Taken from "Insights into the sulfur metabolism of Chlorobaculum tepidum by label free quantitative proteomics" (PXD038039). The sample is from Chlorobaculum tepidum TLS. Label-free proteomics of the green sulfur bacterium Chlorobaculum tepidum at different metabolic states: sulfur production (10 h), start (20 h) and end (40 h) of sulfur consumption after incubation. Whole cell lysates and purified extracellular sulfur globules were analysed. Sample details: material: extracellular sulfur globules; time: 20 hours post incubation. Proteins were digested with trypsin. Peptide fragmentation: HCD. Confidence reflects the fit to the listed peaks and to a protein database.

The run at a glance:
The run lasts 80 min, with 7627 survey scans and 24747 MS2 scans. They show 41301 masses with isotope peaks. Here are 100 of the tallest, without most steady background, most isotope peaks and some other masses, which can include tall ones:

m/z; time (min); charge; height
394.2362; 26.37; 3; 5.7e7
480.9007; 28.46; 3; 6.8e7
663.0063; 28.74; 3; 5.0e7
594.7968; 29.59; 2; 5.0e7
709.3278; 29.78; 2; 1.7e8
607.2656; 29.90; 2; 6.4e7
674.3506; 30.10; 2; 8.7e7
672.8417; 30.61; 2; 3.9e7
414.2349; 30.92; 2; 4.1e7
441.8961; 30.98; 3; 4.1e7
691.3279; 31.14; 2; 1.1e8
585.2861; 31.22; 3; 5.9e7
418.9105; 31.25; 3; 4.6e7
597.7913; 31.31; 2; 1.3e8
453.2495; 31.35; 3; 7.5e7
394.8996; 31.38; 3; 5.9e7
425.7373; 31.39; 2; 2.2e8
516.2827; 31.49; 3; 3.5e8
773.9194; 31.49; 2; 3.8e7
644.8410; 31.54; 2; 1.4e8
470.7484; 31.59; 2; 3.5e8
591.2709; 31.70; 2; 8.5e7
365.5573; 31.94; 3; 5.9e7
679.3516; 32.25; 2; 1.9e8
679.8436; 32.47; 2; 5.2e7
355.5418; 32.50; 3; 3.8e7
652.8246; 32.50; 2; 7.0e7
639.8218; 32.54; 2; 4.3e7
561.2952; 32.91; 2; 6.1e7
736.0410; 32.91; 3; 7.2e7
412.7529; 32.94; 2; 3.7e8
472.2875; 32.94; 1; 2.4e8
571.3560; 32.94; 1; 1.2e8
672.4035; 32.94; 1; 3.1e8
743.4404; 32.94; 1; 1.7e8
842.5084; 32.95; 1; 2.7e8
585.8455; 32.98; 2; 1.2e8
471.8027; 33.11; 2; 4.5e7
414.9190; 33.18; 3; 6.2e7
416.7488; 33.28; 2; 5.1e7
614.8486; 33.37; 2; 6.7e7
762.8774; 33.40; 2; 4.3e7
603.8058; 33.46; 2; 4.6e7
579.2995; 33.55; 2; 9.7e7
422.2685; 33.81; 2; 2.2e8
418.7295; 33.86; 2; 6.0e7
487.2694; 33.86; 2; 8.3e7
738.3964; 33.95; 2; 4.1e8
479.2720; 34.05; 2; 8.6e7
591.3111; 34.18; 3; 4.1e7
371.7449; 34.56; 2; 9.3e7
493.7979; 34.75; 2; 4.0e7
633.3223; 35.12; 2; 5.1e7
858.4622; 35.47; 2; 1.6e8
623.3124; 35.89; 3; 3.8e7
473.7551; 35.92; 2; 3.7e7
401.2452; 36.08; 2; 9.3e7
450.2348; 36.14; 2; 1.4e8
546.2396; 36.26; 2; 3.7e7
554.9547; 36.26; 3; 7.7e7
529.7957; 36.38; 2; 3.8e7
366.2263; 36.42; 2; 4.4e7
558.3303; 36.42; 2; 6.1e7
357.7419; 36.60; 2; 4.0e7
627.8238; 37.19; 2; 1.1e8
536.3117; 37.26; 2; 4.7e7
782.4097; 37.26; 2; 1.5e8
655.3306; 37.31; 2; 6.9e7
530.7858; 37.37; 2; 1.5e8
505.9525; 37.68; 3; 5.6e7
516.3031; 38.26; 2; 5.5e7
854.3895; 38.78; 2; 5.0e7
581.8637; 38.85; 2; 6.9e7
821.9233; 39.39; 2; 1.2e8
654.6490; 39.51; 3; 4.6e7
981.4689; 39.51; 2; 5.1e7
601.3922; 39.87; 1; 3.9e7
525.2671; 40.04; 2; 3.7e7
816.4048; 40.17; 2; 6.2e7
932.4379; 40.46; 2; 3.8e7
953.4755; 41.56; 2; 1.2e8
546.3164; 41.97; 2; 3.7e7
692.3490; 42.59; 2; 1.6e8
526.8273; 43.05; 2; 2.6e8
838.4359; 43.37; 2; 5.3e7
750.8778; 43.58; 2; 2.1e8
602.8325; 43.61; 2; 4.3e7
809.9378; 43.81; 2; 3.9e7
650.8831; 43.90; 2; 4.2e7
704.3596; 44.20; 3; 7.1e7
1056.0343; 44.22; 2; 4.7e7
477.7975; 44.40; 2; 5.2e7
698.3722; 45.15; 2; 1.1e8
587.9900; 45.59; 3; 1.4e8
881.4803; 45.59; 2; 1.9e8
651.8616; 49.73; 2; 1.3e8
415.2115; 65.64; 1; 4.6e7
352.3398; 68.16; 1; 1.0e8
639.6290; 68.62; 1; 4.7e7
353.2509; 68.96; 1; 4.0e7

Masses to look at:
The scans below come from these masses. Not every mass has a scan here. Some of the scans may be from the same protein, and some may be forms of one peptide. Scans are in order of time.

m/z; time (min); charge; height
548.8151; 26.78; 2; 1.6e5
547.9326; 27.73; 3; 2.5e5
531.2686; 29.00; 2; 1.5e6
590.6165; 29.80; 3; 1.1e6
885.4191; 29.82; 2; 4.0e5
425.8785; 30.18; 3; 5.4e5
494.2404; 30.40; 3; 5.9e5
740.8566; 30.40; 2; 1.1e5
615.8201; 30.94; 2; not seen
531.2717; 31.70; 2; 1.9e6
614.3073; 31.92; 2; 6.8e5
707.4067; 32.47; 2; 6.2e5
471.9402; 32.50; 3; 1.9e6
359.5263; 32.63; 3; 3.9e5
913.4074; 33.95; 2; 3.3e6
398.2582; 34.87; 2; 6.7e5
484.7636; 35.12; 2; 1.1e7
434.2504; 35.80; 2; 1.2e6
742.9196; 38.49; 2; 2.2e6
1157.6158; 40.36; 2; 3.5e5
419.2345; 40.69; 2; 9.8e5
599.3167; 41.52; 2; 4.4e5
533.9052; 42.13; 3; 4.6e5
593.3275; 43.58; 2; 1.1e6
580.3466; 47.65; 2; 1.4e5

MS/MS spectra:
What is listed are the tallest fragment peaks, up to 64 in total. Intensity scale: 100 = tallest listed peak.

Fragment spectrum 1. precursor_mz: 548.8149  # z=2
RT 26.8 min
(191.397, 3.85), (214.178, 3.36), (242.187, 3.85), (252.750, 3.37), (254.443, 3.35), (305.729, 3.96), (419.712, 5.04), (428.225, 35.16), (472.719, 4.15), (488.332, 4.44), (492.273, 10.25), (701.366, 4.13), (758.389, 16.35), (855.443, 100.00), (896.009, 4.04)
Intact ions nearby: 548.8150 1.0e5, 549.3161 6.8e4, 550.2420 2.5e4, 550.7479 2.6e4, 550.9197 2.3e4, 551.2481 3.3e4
Proposed peptide: LKNTAEHKR (prob. 60%) / another sequence or form (prob. 40%)
Protein: N-acetyl-gamma-glutamyl-phosphate reductase (argC, Q8KDE3), if the peptide is right
Ion assignments: 242.187 b2, 419.712 y7-17(2+), 428.225 y7(2+), 492.273 y8(2+), 855.443 y7

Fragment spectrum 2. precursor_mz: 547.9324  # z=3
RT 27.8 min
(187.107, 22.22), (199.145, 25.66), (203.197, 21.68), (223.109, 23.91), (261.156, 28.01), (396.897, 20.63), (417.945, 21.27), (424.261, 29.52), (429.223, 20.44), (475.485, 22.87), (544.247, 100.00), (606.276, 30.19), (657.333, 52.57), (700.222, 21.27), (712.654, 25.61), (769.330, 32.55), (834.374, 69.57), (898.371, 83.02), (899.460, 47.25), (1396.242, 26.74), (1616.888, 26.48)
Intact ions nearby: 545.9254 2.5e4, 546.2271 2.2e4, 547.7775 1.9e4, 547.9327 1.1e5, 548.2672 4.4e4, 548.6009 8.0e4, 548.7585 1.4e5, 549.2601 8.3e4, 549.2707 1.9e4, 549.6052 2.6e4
Proposed peptide: RTGNDLIEHTEDGGK (prob. 90%)
Protein: UPF0033 domain-containing protein (CT0847, Q8KE43)
Ion assignments: 187.107 y2-17, 261.156 y3, 429.223 b4, 544.247 b5, 606.276 y6, 657.333 b6, 899.460 b8

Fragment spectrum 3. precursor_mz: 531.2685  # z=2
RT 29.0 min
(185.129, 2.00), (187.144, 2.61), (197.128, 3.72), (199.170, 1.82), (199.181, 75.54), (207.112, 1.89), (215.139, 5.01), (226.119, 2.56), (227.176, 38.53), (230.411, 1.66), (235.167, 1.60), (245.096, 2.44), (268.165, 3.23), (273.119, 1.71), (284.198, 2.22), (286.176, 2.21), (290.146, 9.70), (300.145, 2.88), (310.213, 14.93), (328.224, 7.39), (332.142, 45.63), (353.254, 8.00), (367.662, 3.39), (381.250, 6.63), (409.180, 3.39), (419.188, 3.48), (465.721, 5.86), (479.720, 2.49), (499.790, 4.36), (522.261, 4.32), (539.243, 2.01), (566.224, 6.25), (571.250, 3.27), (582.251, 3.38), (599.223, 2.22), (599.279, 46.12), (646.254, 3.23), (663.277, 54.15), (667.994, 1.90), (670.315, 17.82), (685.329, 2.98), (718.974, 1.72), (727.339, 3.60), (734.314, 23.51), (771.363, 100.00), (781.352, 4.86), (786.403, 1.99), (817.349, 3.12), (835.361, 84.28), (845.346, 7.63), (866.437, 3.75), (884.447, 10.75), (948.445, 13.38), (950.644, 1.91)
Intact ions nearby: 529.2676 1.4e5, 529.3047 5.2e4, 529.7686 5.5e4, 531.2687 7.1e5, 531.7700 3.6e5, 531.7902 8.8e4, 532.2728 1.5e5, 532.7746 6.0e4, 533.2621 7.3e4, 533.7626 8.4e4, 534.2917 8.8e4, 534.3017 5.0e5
Proposed peptide: ILTAPM(+15.99)EDR (prob. 99%)
Protein: SbsA Ig-like domain-containing protein (CT2013, Q8KAY5)
Ion assignments: 187.144 LT-28 internal, 197.128 LT-18 internal, 199.181 a2, 215.139 LT internal, 227.176 b2, 245.096 PM(+15.99) internal, 268.165 LTA-18 internal, 273.119 y2-17, 286.176 LTA internal, 290.146 y2, 300.145 y5-64(2+), 310.213 b3-18, 328.224 b3, 332.142 y5(2+), 367.662 y6(2+), 381.250 b4-18, 409.180 y7-18(2+), 419.188 y3, 465.721 y8-18(2+), 522.261 prec-18(2+), 566.224 y4, 599.279 y5-64, 646.254 y5-17, 663.277 y5, 670.315 y6-64, 734.314 y6, 771.363 y7-64, 817.349 y7-18, 835.361 y7, 884.447 y8-64, 948.445 y8

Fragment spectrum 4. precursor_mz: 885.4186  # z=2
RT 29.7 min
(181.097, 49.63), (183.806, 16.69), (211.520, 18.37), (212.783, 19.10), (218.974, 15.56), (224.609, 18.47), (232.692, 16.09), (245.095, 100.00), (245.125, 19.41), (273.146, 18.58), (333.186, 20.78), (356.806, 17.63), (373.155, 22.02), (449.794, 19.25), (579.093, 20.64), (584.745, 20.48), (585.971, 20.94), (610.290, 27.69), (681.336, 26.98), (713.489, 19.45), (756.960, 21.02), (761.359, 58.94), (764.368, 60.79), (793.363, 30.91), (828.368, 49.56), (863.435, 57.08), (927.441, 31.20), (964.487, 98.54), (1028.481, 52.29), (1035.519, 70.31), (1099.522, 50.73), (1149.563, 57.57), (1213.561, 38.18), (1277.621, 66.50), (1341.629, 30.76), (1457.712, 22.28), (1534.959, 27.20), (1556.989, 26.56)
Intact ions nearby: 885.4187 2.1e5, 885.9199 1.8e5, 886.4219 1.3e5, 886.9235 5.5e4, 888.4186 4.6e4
Proposed peptide: LAPM(+15.99)QNATVM(+15.99)AYNASR (prob. 99%)
Protein: SbsA Ig-like domain-containing protein (CT2013, Q8KAY5)
Ion assignments: 245.125 y2-17, 333.186 y3, 373.155 PM(+15.99)Q internal, 610.290 y5, 681.336 y6, 761.359 y14-64(2+), 764.368 y7-64, 793.363 y14(2+), 828.368 y7, 863.435 y8-64, 927.441 y8, 964.487 y9-64, 1028.481 y9, 1035.519 y10-64, 1099.522 y10, 1149.563 y11-64, 1213.561 y11, 1277.621 y12-64, 1341.629 y12

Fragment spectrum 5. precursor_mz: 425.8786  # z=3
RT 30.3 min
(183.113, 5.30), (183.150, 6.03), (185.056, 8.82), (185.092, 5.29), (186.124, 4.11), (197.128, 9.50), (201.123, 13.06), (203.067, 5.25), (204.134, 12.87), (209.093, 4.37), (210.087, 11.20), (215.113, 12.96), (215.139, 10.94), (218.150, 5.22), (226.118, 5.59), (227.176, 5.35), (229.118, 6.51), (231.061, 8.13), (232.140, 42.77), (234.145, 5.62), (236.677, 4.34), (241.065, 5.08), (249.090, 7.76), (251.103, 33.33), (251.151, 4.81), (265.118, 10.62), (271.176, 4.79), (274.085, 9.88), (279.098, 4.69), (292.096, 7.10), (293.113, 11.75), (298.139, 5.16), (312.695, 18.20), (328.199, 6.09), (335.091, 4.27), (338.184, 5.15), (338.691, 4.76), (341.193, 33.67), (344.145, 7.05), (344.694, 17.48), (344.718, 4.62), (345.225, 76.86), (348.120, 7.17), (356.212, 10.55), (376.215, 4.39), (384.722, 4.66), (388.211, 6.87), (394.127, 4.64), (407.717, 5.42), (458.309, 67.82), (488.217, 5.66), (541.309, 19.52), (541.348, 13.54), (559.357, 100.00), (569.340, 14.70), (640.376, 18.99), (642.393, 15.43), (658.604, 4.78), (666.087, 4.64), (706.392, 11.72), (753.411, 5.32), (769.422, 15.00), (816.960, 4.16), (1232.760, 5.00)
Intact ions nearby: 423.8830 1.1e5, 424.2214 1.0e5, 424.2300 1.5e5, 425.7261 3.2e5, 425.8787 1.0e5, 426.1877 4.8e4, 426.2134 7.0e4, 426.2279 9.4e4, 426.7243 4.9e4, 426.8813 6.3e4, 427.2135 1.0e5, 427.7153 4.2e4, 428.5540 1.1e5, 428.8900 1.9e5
Proposed peptide: IDDYEVSIHGK (prob. 99%)
Protein: SbsA Ig-like domain-containing protein (CT2013, Q8KAY5)
Ion assignments: 186.124 y2-18, 201.123 a2, 204.134 y2, 229.118 b2, 341.193 y3, 344.145 b3, 541.309 y5, 640.376 y6, 769.422 y7
Probable second peptide in the scan: GSM(+15.99)TLLGR, charge 2, m/z 425.73; its peaks: 232.140 y2, 292.096 b3, 345.225 y3, 458.309 y4, 559.357 y5, 706.392 y6

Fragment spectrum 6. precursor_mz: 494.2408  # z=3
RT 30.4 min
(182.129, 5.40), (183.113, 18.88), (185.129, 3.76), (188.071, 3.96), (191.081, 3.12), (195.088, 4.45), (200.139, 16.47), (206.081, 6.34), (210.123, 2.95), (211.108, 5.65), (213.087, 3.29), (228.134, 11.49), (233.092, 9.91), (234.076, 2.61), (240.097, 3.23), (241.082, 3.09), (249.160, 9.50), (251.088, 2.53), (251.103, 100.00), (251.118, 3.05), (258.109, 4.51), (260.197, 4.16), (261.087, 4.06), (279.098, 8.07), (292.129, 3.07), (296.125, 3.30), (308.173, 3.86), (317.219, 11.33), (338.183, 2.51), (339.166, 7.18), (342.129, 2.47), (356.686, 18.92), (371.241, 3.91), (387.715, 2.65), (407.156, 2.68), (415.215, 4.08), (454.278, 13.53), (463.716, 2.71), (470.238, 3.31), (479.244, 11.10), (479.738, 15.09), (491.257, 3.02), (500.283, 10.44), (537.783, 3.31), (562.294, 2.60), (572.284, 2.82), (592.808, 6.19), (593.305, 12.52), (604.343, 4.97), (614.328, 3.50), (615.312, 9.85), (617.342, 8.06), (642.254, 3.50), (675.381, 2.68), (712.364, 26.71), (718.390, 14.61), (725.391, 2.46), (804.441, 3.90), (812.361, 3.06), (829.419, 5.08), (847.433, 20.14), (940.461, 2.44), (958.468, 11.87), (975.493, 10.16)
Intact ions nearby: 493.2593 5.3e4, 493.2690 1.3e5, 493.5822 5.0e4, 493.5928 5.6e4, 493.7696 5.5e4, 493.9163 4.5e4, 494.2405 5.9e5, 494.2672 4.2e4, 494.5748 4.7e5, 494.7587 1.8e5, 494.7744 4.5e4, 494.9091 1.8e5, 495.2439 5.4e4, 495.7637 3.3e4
Proposed peptide: DYQVQETYHGIK (prob. 99%)
Protein: NADH-quinone oxidoreductase subunit C (ndhJ, Q8KEC1)
Ion assignments: 195.088 HG internal, 200.139 QV-28 internal, 228.134 QV internal, 240.097 QE-18 internal, 251.103 a2, 258.109 QE internal, 260.197 y2, 261.087 b2-18, 279.098 b2, 292.129 YQ internal, 308.173 HGI internal, 317.219 y3, 407.156 b3, 415.215 y7-18(2+), 454.278 y4, 479.244 y8-18(2+), 479.738 y8-17(2+), 537.783 y9(2+), 592.808 y10-18(2+), 593.305 y10-17(2+), 617.342 y5, 718.390 y6, 829.419 y7-18, 847.433 y7, 958.468 y8-17, 975.493 y8

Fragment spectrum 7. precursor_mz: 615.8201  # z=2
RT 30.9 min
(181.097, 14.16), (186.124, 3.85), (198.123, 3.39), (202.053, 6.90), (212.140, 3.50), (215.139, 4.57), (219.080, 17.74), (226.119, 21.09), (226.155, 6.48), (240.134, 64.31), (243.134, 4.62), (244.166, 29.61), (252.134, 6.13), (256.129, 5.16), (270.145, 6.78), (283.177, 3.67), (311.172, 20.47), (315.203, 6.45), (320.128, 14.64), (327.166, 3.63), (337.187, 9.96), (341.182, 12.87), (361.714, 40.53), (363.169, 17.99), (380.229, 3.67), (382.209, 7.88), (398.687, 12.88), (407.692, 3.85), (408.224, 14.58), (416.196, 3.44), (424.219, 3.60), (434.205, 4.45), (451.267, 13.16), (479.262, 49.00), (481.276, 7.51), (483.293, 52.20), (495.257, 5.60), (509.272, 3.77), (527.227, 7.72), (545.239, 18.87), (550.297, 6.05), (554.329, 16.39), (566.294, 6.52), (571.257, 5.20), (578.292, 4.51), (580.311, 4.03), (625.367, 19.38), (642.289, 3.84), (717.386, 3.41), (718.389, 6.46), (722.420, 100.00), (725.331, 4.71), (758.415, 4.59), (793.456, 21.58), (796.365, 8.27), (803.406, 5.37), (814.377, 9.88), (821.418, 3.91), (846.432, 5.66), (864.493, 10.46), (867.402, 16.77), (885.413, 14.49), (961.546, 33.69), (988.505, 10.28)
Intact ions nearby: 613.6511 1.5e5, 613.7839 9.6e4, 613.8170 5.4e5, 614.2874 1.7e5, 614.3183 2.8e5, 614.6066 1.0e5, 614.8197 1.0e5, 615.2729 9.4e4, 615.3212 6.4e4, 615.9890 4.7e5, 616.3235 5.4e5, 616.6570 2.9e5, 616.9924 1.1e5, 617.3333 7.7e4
Proposed peptide: IEAAESNEVLR (prob. 90%)
Protein: Lipoprotein, putative (CT1294, Q8KCW3)
Ion assignments: 215.139 a2, 243.134 b2, 717.386 y6, 846.432 y7, 988.505 y9

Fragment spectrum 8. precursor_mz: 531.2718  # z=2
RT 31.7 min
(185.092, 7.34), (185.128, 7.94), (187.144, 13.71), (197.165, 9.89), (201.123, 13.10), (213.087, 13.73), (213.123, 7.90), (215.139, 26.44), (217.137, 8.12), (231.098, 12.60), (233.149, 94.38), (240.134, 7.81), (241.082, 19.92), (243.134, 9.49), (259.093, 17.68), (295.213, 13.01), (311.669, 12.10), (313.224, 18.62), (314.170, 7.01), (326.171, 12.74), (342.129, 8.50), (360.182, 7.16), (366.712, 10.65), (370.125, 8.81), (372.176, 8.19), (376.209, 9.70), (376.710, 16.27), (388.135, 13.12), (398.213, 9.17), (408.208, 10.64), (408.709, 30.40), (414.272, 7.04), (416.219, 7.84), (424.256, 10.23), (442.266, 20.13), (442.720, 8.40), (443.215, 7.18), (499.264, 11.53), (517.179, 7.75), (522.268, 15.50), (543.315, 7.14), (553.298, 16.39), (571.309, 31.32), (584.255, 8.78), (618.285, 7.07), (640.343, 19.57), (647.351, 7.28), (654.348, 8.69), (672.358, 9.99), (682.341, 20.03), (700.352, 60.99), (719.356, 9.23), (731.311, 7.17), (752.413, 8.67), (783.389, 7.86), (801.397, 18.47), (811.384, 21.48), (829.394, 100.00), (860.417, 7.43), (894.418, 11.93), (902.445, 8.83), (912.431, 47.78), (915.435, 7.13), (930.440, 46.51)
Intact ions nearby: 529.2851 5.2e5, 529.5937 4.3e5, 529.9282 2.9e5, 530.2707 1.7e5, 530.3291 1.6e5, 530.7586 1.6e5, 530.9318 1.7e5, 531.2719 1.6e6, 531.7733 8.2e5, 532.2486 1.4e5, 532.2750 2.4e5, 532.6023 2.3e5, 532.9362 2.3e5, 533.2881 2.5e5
Proposed peptide: KALEEEETL (prob. 99%)
Protein: Membrane protein, putative (CT1887, Q8KBA2)
Ion assignments: 185.128 AL internal, 213.087 ET-18 internal, 213.123 b4-17(2+), 215.139 y2-18, 231.098 ET internal, 233.149 y2, 241.082 EE-18 internal, 243.134 LE internal, 259.093 EE internal, 295.213 b3-18, 313.224 b3, 314.170 ALE internal, 370.125 EEE-18 internal, 372.176 LEE internal, 388.135 EEE internal, 414.272 a4, 424.256 b4-18, 442.266 b4, 443.215 ALEE internal, 517.179 EEEE internal, 522.268 prec-18(2+), 543.315 a5, 553.298 b5-18, 571.309 b5, 672.358 a6, 682.341 b6-18, 700.352 b6, 731.311 y6-18, 801.397 a7, 811.384 b7-18, 829.394 b7, 902.445 a8, 912.431 b8-18, 915.435 y8-18, 930.440 b8

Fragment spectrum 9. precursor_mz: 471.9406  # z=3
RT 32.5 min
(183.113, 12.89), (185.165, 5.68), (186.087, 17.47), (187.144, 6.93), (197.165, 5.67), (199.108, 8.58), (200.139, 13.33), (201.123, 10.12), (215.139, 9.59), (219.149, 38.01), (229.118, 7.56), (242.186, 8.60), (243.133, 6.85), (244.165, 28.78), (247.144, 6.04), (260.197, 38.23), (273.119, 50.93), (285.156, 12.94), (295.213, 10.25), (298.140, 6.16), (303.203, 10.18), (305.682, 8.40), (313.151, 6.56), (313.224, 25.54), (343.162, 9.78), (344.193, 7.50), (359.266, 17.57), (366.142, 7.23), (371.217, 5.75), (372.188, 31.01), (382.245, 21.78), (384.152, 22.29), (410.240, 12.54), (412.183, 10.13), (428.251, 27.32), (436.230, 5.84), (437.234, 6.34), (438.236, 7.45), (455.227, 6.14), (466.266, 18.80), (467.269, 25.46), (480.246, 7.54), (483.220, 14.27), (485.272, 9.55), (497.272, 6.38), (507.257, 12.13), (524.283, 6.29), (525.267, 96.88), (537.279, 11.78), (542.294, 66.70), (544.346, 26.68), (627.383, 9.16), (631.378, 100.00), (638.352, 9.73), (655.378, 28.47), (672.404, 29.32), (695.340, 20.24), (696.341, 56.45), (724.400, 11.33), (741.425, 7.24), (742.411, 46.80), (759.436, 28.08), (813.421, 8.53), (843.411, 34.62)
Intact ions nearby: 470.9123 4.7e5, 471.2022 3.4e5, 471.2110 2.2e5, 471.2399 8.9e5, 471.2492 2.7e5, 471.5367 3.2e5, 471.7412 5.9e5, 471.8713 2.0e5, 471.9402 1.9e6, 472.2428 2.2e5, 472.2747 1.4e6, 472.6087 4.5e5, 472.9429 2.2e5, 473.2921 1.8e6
Proposed peptide: KAIDNLQSGQVLK (prob. 99%)
Protein: UPF0033 domain-containing protein (CT0847, Q8KE43)
Ion assignments: 183.113 b2-17, 186.087 GQ internal, 200.139 b2, 201.123 ID-28 internal, 229.118 ID internal, 242.186 y2-18, 244.165 y4(2+), 260.197 y2, 273.119 QSG internal, 285.156 GQV internal, 295.213 b3-18, 313.224 b3, 343.162 IDN internal, 359.266 y3, 371.217 y7-18(2+), 372.188 SGQV internal, 410.240 b4-18, 428.251 b4, 466.266 prec-17(3+), 485.272 y9-17(2+), 524.283 b5-18, 525.267 b5-17, 542.294 b5, 544.346 y5, 627.383 a6, 631.378 y6, 638.352 b6-17, 655.378 b6, 741.425 y7-18, 742.411 y7-17, 759.436 y7

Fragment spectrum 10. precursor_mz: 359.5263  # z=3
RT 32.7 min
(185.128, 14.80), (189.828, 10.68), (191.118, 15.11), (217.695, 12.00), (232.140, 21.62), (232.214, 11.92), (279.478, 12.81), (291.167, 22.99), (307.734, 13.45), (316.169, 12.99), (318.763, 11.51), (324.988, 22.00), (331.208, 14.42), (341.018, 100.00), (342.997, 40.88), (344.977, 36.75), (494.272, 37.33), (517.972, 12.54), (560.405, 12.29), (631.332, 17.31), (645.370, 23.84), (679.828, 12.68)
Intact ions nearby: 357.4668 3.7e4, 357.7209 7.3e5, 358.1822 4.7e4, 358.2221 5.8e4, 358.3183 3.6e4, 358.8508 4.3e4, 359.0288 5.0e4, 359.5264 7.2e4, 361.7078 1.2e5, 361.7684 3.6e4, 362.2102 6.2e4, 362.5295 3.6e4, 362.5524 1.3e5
Proposed peptide: IAFNHYVGR (prob. 99%)
Protein: SbsA Ig-like domain-containing protein (CT2013, Q8KAY5)
Ion assignments: 185.128 b2, 232.140 y2, 316.169 y5(2+), 331.208 y3, 494.272 y4, 631.332 y5

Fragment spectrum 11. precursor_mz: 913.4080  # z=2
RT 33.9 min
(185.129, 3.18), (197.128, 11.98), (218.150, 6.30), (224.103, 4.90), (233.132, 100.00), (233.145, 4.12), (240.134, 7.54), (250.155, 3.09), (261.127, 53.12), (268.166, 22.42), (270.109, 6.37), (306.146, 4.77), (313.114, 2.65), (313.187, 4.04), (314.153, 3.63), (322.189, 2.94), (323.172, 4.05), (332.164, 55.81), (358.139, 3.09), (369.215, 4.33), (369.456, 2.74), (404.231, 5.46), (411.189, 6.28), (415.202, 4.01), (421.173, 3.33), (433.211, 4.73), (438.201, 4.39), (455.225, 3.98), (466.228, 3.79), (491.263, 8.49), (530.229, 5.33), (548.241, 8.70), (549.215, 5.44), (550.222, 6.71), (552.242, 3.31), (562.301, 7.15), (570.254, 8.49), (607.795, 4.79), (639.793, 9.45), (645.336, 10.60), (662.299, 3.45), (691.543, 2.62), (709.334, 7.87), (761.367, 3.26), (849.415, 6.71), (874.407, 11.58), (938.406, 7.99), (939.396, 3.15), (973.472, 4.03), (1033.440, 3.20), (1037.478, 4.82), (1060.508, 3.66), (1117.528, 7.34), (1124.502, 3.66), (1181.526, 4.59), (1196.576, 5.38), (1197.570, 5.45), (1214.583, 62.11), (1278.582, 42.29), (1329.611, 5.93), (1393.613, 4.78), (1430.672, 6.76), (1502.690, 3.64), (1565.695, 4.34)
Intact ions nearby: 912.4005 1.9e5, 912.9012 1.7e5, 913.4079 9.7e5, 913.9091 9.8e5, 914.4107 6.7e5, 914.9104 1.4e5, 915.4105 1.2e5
Proposed peptide: M(+15.99)IATDPGSVNDM(+15.99)ASWAK (prob. 99%)
Protein: UPF0033 domain-containing protein (CT0847, Q8KE43)
Ion assignments: 185.129 IA internal, 197.128 b2-64, 218.150 y2, 233.132 a2, 261.127 b2, 268.166 b3-64, 270.109 DPG internal, 314.153 b3-18, 332.164 b3, 369.215 b4-64, 404.231 y3, 415.202 b4-18, 433.211 b4, 455.225 PGSVN internal, 491.263 y4, 530.229 b5-18, 548.241 b5, 562.301 y5, 570.254 PGSVND internal, 607.795 y12-64(2+), 639.793 y12(2+), 645.336 y6-64, 709.334 y6, 874.407 y8-64, 938.406 y8, 973.472 y9-64, 1037.478 y9, 1060.508 y10-64, 1117.528 y11-64, 1124.502 y10, 1181.526 y11, 1214.583 y12-64, 1278.582 y12, 1329.611 y13-64, 1393.613 y13, 1565.695 y15

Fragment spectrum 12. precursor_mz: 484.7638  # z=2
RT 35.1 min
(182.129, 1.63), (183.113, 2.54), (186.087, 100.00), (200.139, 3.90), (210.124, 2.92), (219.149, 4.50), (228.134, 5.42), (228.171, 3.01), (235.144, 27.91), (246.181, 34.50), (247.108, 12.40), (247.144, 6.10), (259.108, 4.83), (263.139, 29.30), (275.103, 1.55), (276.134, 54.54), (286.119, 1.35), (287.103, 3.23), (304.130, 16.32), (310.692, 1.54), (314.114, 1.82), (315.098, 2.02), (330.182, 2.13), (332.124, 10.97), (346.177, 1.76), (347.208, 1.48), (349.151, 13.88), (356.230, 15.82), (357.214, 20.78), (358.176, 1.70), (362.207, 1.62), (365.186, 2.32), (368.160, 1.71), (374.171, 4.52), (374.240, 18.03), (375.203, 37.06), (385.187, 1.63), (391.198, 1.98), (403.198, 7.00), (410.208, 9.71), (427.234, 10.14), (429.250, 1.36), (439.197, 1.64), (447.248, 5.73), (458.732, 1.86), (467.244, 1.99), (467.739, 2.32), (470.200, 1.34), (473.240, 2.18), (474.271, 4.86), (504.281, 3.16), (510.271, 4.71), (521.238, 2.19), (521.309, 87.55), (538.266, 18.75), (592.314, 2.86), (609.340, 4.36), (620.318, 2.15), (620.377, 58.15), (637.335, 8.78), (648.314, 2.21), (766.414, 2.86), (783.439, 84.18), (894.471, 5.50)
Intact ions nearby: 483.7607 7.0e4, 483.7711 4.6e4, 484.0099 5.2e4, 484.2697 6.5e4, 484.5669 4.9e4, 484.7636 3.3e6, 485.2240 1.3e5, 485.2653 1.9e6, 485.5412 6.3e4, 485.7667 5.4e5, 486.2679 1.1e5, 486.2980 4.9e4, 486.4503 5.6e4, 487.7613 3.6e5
Proposed peptide: GQYVFQVK (prob. 99%)
Protein: Large ribosomal subunit protein uL23 (rplW, Q8KAH4)
Ion assignments: 186.087 b2, 200.139 QV-28 internal, 219.149 VF-28 internal, 228.134 QV internal, 228.171 y2-18, 235.144 YV-28 internal, 246.181 y2, 247.144 VF internal, 263.139 YV internal, 276.134 FQ internal, 310.692 y5(2+), 332.124 b3-17, 349.151 b3, 356.230 y3-18, 357.214 y3-17, 374.240 y3, 375.203 VFQ internal, 391.198 QYV internal, 410.208 YVF internal, 474.271 VFQV internal, 504.281 y4-17, 521.309 y4, 538.266 QYVF internal, 620.377 y5, 766.414 y6-17, 783.439 y6, 894.471 y7-17

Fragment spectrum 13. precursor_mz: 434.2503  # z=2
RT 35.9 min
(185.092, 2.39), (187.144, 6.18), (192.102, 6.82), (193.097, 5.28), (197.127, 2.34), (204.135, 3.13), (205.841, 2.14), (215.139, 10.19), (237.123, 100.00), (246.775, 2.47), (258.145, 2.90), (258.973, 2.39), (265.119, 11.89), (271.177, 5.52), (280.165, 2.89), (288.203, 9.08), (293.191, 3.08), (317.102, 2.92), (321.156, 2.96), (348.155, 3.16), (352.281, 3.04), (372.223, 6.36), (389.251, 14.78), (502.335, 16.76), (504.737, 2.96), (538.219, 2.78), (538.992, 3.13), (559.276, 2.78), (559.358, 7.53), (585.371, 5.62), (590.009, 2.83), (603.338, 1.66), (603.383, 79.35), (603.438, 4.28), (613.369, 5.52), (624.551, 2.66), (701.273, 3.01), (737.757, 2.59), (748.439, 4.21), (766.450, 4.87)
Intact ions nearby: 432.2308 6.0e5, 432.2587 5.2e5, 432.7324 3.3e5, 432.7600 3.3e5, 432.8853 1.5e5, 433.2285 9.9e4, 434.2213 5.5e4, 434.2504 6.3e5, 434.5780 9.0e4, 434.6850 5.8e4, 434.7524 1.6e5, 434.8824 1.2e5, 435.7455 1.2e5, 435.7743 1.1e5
Proposed peptide: TYTLTLR (prob. 99%)
Protein: SbsA Ig-like domain-containing protein (CT2013, Q8KAY5)
Ion assignments: 187.144 TL-28 internal, 197.127 TL-18 internal, 215.139 TL internal, 237.123 a2, 265.119 b2, 271.177 y2-17, 288.203 y2, 293.191 y5-18(2+), 348.155 b3-18, 372.223 y3-17, 389.251 y3, 502.335 y4, 585.371 y5-18, 603.383 y5, 748.439 y6-18, 766.450 y6

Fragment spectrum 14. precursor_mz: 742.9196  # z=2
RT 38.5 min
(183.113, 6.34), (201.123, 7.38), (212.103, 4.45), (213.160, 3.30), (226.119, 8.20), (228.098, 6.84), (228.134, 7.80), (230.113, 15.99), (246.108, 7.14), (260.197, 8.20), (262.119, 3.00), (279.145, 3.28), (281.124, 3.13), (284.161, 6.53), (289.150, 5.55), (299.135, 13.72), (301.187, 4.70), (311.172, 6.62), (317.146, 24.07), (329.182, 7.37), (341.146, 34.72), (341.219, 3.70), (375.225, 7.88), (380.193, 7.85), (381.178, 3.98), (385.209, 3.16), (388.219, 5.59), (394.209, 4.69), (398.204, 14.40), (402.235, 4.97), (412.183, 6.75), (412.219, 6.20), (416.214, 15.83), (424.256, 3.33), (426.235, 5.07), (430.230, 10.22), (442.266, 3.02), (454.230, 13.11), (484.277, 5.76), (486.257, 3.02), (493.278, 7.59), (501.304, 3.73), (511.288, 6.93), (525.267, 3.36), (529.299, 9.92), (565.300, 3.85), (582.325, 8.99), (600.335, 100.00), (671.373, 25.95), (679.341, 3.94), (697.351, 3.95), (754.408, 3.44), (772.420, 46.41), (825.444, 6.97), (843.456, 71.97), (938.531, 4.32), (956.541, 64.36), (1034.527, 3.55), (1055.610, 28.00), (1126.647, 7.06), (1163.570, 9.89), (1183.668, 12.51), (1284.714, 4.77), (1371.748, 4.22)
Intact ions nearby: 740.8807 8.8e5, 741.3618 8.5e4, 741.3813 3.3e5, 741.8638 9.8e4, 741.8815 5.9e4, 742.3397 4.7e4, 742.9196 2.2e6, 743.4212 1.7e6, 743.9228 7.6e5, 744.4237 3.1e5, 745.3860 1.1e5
Proposed peptide: ISTGAVLATAPQDLK (prob. 99%)
Protein: Acyl-[acyl-carrier-protein]--UDP-N-acetylglucosamine O-acyltransferase (lpxA, Q8KAZ0)
Ion assignments: 183.113 b2-18, 201.123 b2, 212.103 TGA-18 internal, 213.160 VL internal, 226.119 PQ internal, 228.098 STG-18 internal, 228.134 GAV internal, 230.113 TGA internal, 246.108 STG internal, 260.197 y2, 284.161 b3-18, 317.146 STGA internal, 329.182 TGAV internal, 341.146 PQD internal, 341.219 GAVL internal, 375.225 y3, 398.204 TAPQ internal, 402.235 a5, 412.183 APQD internal, 412.219 b5-18, 430.230 b5, 454.230 PQDL internal, 486.257 y4-17, 501.304 a6, 511.288 b6-18, 529.299 b6, 582.325 y5-18, 600.335 y5, 671.373 y6, 754.408 y7-18, 772.420 y7, 825.444 y8-18, 843.456 y8, 938.531 y9-18, 956.541 y9, 1055.610 y10, 1126.647 y11, 1183.668 y12, 1284.714 y13, 1371.748 y14

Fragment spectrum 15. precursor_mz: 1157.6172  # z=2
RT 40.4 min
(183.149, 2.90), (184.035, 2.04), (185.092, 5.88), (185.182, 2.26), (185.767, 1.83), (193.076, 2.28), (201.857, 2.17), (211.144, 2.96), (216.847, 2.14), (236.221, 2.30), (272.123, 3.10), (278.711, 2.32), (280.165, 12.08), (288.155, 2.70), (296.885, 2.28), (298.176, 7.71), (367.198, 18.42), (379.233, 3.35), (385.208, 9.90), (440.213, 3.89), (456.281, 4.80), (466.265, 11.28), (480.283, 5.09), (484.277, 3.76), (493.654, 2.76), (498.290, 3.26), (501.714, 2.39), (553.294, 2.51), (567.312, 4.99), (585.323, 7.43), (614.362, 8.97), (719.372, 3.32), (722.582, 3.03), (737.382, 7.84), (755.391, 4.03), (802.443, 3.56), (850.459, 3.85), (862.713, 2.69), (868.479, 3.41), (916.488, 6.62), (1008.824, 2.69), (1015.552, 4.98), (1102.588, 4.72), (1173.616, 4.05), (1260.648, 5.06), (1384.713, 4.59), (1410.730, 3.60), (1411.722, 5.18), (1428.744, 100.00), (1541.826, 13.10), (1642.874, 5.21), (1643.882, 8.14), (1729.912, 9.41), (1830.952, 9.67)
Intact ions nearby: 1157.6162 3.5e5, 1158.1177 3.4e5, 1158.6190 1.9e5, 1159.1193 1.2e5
Proposed peptide: SPLSVTSTLPASASVNTSPQTIR (prob. 99%)
Protein: SbsA Ig-like domain-containing protein (CT2013, Q8KAY5)
Ion assignments: 183.149 PL-28 internal, 185.092 b2, 211.144 PL internal, 280.165 b3-18, 288.155 SVT internal, 298.176 b3, 367.198 b4-18, 385.208 b4, 456.281 a5, 466.265 b5-18, 484.277 b5, 498.290 PLSVT internal, 567.312 b6-18, 585.323 b6, 614.362 y5, 755.391 b8-18, 802.443 y7, 868.479 b9-18, 916.488 y8, 1015.552 y9, 1102.588 y10, 1173.616 y11, 1260.648 y12, 1410.730 y14-18, 1411.722 y14-17, 1428.744 y14, 1541.826 y15, 1642.874 y16, 1643.882 y16+i, 1729.912 y17, 1830.952 y18

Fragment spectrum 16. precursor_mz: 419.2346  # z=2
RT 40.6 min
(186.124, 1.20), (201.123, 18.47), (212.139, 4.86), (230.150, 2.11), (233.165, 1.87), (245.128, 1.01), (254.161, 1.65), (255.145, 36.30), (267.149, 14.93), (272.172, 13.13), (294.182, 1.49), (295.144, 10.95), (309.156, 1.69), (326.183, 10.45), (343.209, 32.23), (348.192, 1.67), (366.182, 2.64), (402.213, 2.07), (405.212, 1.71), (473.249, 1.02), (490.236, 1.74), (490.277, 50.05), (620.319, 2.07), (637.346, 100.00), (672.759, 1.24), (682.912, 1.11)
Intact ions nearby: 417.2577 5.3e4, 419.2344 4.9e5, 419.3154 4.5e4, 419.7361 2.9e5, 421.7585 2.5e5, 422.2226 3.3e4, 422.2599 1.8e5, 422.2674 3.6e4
Proposed peptide: SIFFAPR (prob. 99%)
Protein: SbsA Ig-like domain-containing protein (CT2013, Q8KAY5)
Ion assignments: 201.123 b2, 254.161 y2-18, 255.145 y2-17, 267.149 FF-28 internal, 272.172 y2, 295.144 FF internal, 326.183 y3-17, 343.209 y3, 348.192 b3, 366.182 FFA internal, 473.249 y4-17, 490.277 y4, 620.319 y5-17, 637.346 y5

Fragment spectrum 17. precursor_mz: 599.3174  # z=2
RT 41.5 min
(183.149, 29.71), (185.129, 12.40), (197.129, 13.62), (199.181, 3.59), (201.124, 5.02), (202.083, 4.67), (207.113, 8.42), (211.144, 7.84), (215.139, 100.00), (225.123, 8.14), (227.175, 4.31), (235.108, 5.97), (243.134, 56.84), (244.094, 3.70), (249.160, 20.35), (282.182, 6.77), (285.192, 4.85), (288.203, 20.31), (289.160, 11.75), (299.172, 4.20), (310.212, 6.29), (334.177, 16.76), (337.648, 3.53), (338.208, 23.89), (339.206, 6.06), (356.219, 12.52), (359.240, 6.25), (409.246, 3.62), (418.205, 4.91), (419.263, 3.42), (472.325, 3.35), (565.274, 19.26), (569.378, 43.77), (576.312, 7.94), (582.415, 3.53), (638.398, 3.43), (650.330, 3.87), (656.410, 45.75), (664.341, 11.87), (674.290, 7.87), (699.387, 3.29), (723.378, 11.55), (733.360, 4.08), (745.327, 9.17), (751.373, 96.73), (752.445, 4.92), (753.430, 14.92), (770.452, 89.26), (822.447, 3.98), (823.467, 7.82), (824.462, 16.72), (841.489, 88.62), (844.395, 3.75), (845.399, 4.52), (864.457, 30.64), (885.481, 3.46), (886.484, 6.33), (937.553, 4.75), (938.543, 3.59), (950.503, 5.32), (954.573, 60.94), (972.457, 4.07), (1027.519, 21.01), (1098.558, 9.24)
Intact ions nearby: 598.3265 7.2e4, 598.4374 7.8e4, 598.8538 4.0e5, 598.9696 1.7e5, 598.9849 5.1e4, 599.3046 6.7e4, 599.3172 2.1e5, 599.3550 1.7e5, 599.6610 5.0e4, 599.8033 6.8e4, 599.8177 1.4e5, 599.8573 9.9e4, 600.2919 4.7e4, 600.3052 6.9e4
Proposed peptide: VAYISVFEGGR (prob. 99%)
Protein: 3-deoxy-D-manno-octulosonate 8-phosphate phosphatase (CT0087, Q8KG81)
Ion assignments: 244.094 EGG internal, 289.160 y3, 334.177 b3, 418.205 y4, 565.274 y5, 664.341 y6, 733.360 y7-18, 751.373 y7, 864.457 y8, 1027.519 y9, 1098.558 y10
Probable second peptide in the scan: EILANSPLAIR, charge 2, m/z 598.85; its peaks: 243.134 b2, 288.203 y2, 356.219 b3, 359.240 y3, 472.325 y4, 569.378 y5, 656.410 y6, 770.452 y7, 841.489 y8, 954.573 y9

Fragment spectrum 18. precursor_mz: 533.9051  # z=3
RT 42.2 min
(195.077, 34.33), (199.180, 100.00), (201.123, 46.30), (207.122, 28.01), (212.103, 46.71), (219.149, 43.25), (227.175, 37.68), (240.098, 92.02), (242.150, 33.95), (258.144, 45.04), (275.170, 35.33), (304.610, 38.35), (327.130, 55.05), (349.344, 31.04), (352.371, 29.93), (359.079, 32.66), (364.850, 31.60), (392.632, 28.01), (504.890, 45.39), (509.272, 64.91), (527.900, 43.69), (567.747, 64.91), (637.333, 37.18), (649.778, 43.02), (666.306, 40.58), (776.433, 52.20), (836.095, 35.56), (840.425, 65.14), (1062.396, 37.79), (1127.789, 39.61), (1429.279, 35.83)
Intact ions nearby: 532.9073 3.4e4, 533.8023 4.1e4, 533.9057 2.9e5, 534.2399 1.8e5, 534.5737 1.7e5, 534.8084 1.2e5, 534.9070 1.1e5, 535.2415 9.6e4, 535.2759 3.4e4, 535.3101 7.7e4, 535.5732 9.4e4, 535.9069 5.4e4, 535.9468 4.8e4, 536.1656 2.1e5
Proposed peptide: unidentified

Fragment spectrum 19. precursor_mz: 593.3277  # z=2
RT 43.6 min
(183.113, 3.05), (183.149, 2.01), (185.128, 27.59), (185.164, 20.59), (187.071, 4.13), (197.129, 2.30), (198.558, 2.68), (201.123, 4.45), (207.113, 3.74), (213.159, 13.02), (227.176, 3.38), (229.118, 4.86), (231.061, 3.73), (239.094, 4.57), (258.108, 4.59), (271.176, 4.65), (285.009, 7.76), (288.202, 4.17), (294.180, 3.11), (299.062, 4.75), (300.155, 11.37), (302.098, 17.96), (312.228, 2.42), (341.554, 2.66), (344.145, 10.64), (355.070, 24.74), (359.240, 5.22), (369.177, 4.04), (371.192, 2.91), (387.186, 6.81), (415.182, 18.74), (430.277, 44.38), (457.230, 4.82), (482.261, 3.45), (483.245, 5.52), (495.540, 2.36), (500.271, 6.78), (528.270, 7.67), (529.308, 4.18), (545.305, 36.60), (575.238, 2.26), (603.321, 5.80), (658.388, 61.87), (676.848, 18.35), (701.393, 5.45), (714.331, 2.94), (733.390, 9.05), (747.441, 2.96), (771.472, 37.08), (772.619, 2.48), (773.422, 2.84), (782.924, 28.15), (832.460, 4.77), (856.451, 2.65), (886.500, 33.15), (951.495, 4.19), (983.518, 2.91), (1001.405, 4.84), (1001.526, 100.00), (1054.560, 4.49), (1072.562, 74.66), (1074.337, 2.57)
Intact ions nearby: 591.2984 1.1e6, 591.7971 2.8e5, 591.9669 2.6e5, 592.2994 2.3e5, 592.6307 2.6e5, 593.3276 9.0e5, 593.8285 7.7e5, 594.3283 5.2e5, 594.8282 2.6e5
Proposed peptide: IADDLLDAAIR (prob. 99%)
Protein: AslB/AtsB family protein (CT0792, Q8KE97)
Ion assignments: 185.128 b2, 187.071 AD internal, 201.123 DL-28 internal, 227.176 LL internal, 229.118 DL internal, 231.061 DD internal, 258.108 DAA internal, 271.176 y2-17, 288.202 y2, 300.155 b3, 302.098 ADD internal, 344.145 DDL internal, 359.240 y3, 371.192 LDAA internal, 387.186 a4, 415.182 b4, 430.277 y4, 457.230 DDLL internal, 500.271 a5, 528.270 b5, 545.305 y5, 658.388 y6, 771.472 y7, 886.500 y8, 983.518 y9-18, 1001.526 y9, 1054.560 y10-18, 1072.562 y10

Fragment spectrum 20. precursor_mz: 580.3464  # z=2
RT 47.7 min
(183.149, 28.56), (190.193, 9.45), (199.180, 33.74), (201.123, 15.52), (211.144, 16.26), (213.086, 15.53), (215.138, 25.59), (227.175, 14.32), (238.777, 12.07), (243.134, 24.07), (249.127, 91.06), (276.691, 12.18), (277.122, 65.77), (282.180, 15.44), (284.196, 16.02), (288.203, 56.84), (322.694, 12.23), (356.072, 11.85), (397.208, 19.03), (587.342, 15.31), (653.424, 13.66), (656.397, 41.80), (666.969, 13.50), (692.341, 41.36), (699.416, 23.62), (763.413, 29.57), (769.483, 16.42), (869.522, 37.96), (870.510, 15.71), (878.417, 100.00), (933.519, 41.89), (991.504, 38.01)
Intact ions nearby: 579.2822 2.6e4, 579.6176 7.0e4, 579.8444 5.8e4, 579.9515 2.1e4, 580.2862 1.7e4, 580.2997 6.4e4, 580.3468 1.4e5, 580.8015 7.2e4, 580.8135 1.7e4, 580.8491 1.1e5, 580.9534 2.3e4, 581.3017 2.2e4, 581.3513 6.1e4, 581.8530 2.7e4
Proposed peptide: ILGLGLAM(+15.99)LSR (prob. 50%) / another sequence or form (prob. 50%)
Protein: Membrane protein, putative (CT1887, Q8KBA2), if the peptide is right
Ion assignments: 199.180 a2, 227.175 b2, 284.196 b3, 699.416 y7-64, 763.413 y7, 869.522 y9-64, 933.519 y9

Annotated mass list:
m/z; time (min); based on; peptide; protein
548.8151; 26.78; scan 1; LKNTAEHKR (uncertain); argC, if the peptide is right
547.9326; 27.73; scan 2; RTGNDLIEHTEDGGK; UPF0033 domain-containing protein (Q8KE43)
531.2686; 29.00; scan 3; ILTAPM(+15.99)EDR; SbsA Ig-like domain-containing protein (Q8KAY5)
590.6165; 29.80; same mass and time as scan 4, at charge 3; LAPM(+15.99)QNATVM(+15.99)AYNASR; SbsA Ig-like domain-containing protein (Q8KAY5)
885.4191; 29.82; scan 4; LAPM(+15.99)QNATVM(+15.99)AYNASR; SbsA Ig-like domain-containing protein (Q8KAY5)
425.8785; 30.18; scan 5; IDDYEVSIHGK; SbsA Ig-like domain-containing protein (Q8KAY5)
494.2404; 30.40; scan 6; DYQVQETYHGIK; ndhJ
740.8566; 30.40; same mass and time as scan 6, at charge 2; DYQVQETYHGIK; ndhJ
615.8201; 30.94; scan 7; IEAAESNEVLR; Lipoprotein, putative (Q8KCW3)
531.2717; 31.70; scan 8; KALEEEETL; Membrane protein, putative (Q8KBA2)
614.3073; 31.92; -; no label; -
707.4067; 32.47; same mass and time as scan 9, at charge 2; KAIDNLQSGQVLK; UPF0033 domain-containing protein (Q8KE43)
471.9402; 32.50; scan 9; KAIDNLQSGQVLK; UPF0033 domain-containing protein (Q8KE43)
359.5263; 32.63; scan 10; IAFNHYVGR; SbsA Ig-like domain-containing protein (Q8KAY5)
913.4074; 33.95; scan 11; M(+15.99)IATDPGSVNDM(+15.99)ASWAK; UPF0033 domain-containing protein (Q8KE43)
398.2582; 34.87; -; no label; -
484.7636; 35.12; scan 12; GQYVFQVK; rplW
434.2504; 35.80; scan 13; TYTLTLR; SbsA Ig-like domain-containing protein (Q8KAY5)
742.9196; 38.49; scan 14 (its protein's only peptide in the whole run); ISTGAVLATAPQDLK; lpxA (rests on one peptide)
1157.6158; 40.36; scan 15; SPLSVTSTLPASASVNTSPQTIR; SbsA Ig-like domain-containing protein (Q8KAY5)
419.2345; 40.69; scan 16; SIFFAPR; SbsA Ig-like domain-containing protein (Q8KAY5)
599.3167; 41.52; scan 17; VAYISVFEGGR; 3-deoxy-D-manno-octulosonate 8-phosphate phosphatase (Q8KG81)
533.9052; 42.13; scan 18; no label; -
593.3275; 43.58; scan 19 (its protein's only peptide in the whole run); IADDLLDAAIR; AslB/AtsB family protein (Q8KE97) (rests on one peptide)
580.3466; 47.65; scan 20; ILGLGLAM(+15.99)LSR (only a guess); Membrane protein, putative (Q8KBA2), if the peptide is right

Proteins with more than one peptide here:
- Scans 2, 9 and 11: 3 peptides of UPF0033 domain-containing protein (CT0847, Q8KE43). These scans cover residues 26-70 of its 78 residues.
- Scans 3, 4, 5, 10, 13, 15 and 16: 7 peptides of SbsA Ig-like domain-containing protein (CT2013, Q8KAY5). These scans cover residues 36-67, 73-90, 105-111, 151-166 and 306-314 of its 584 residues.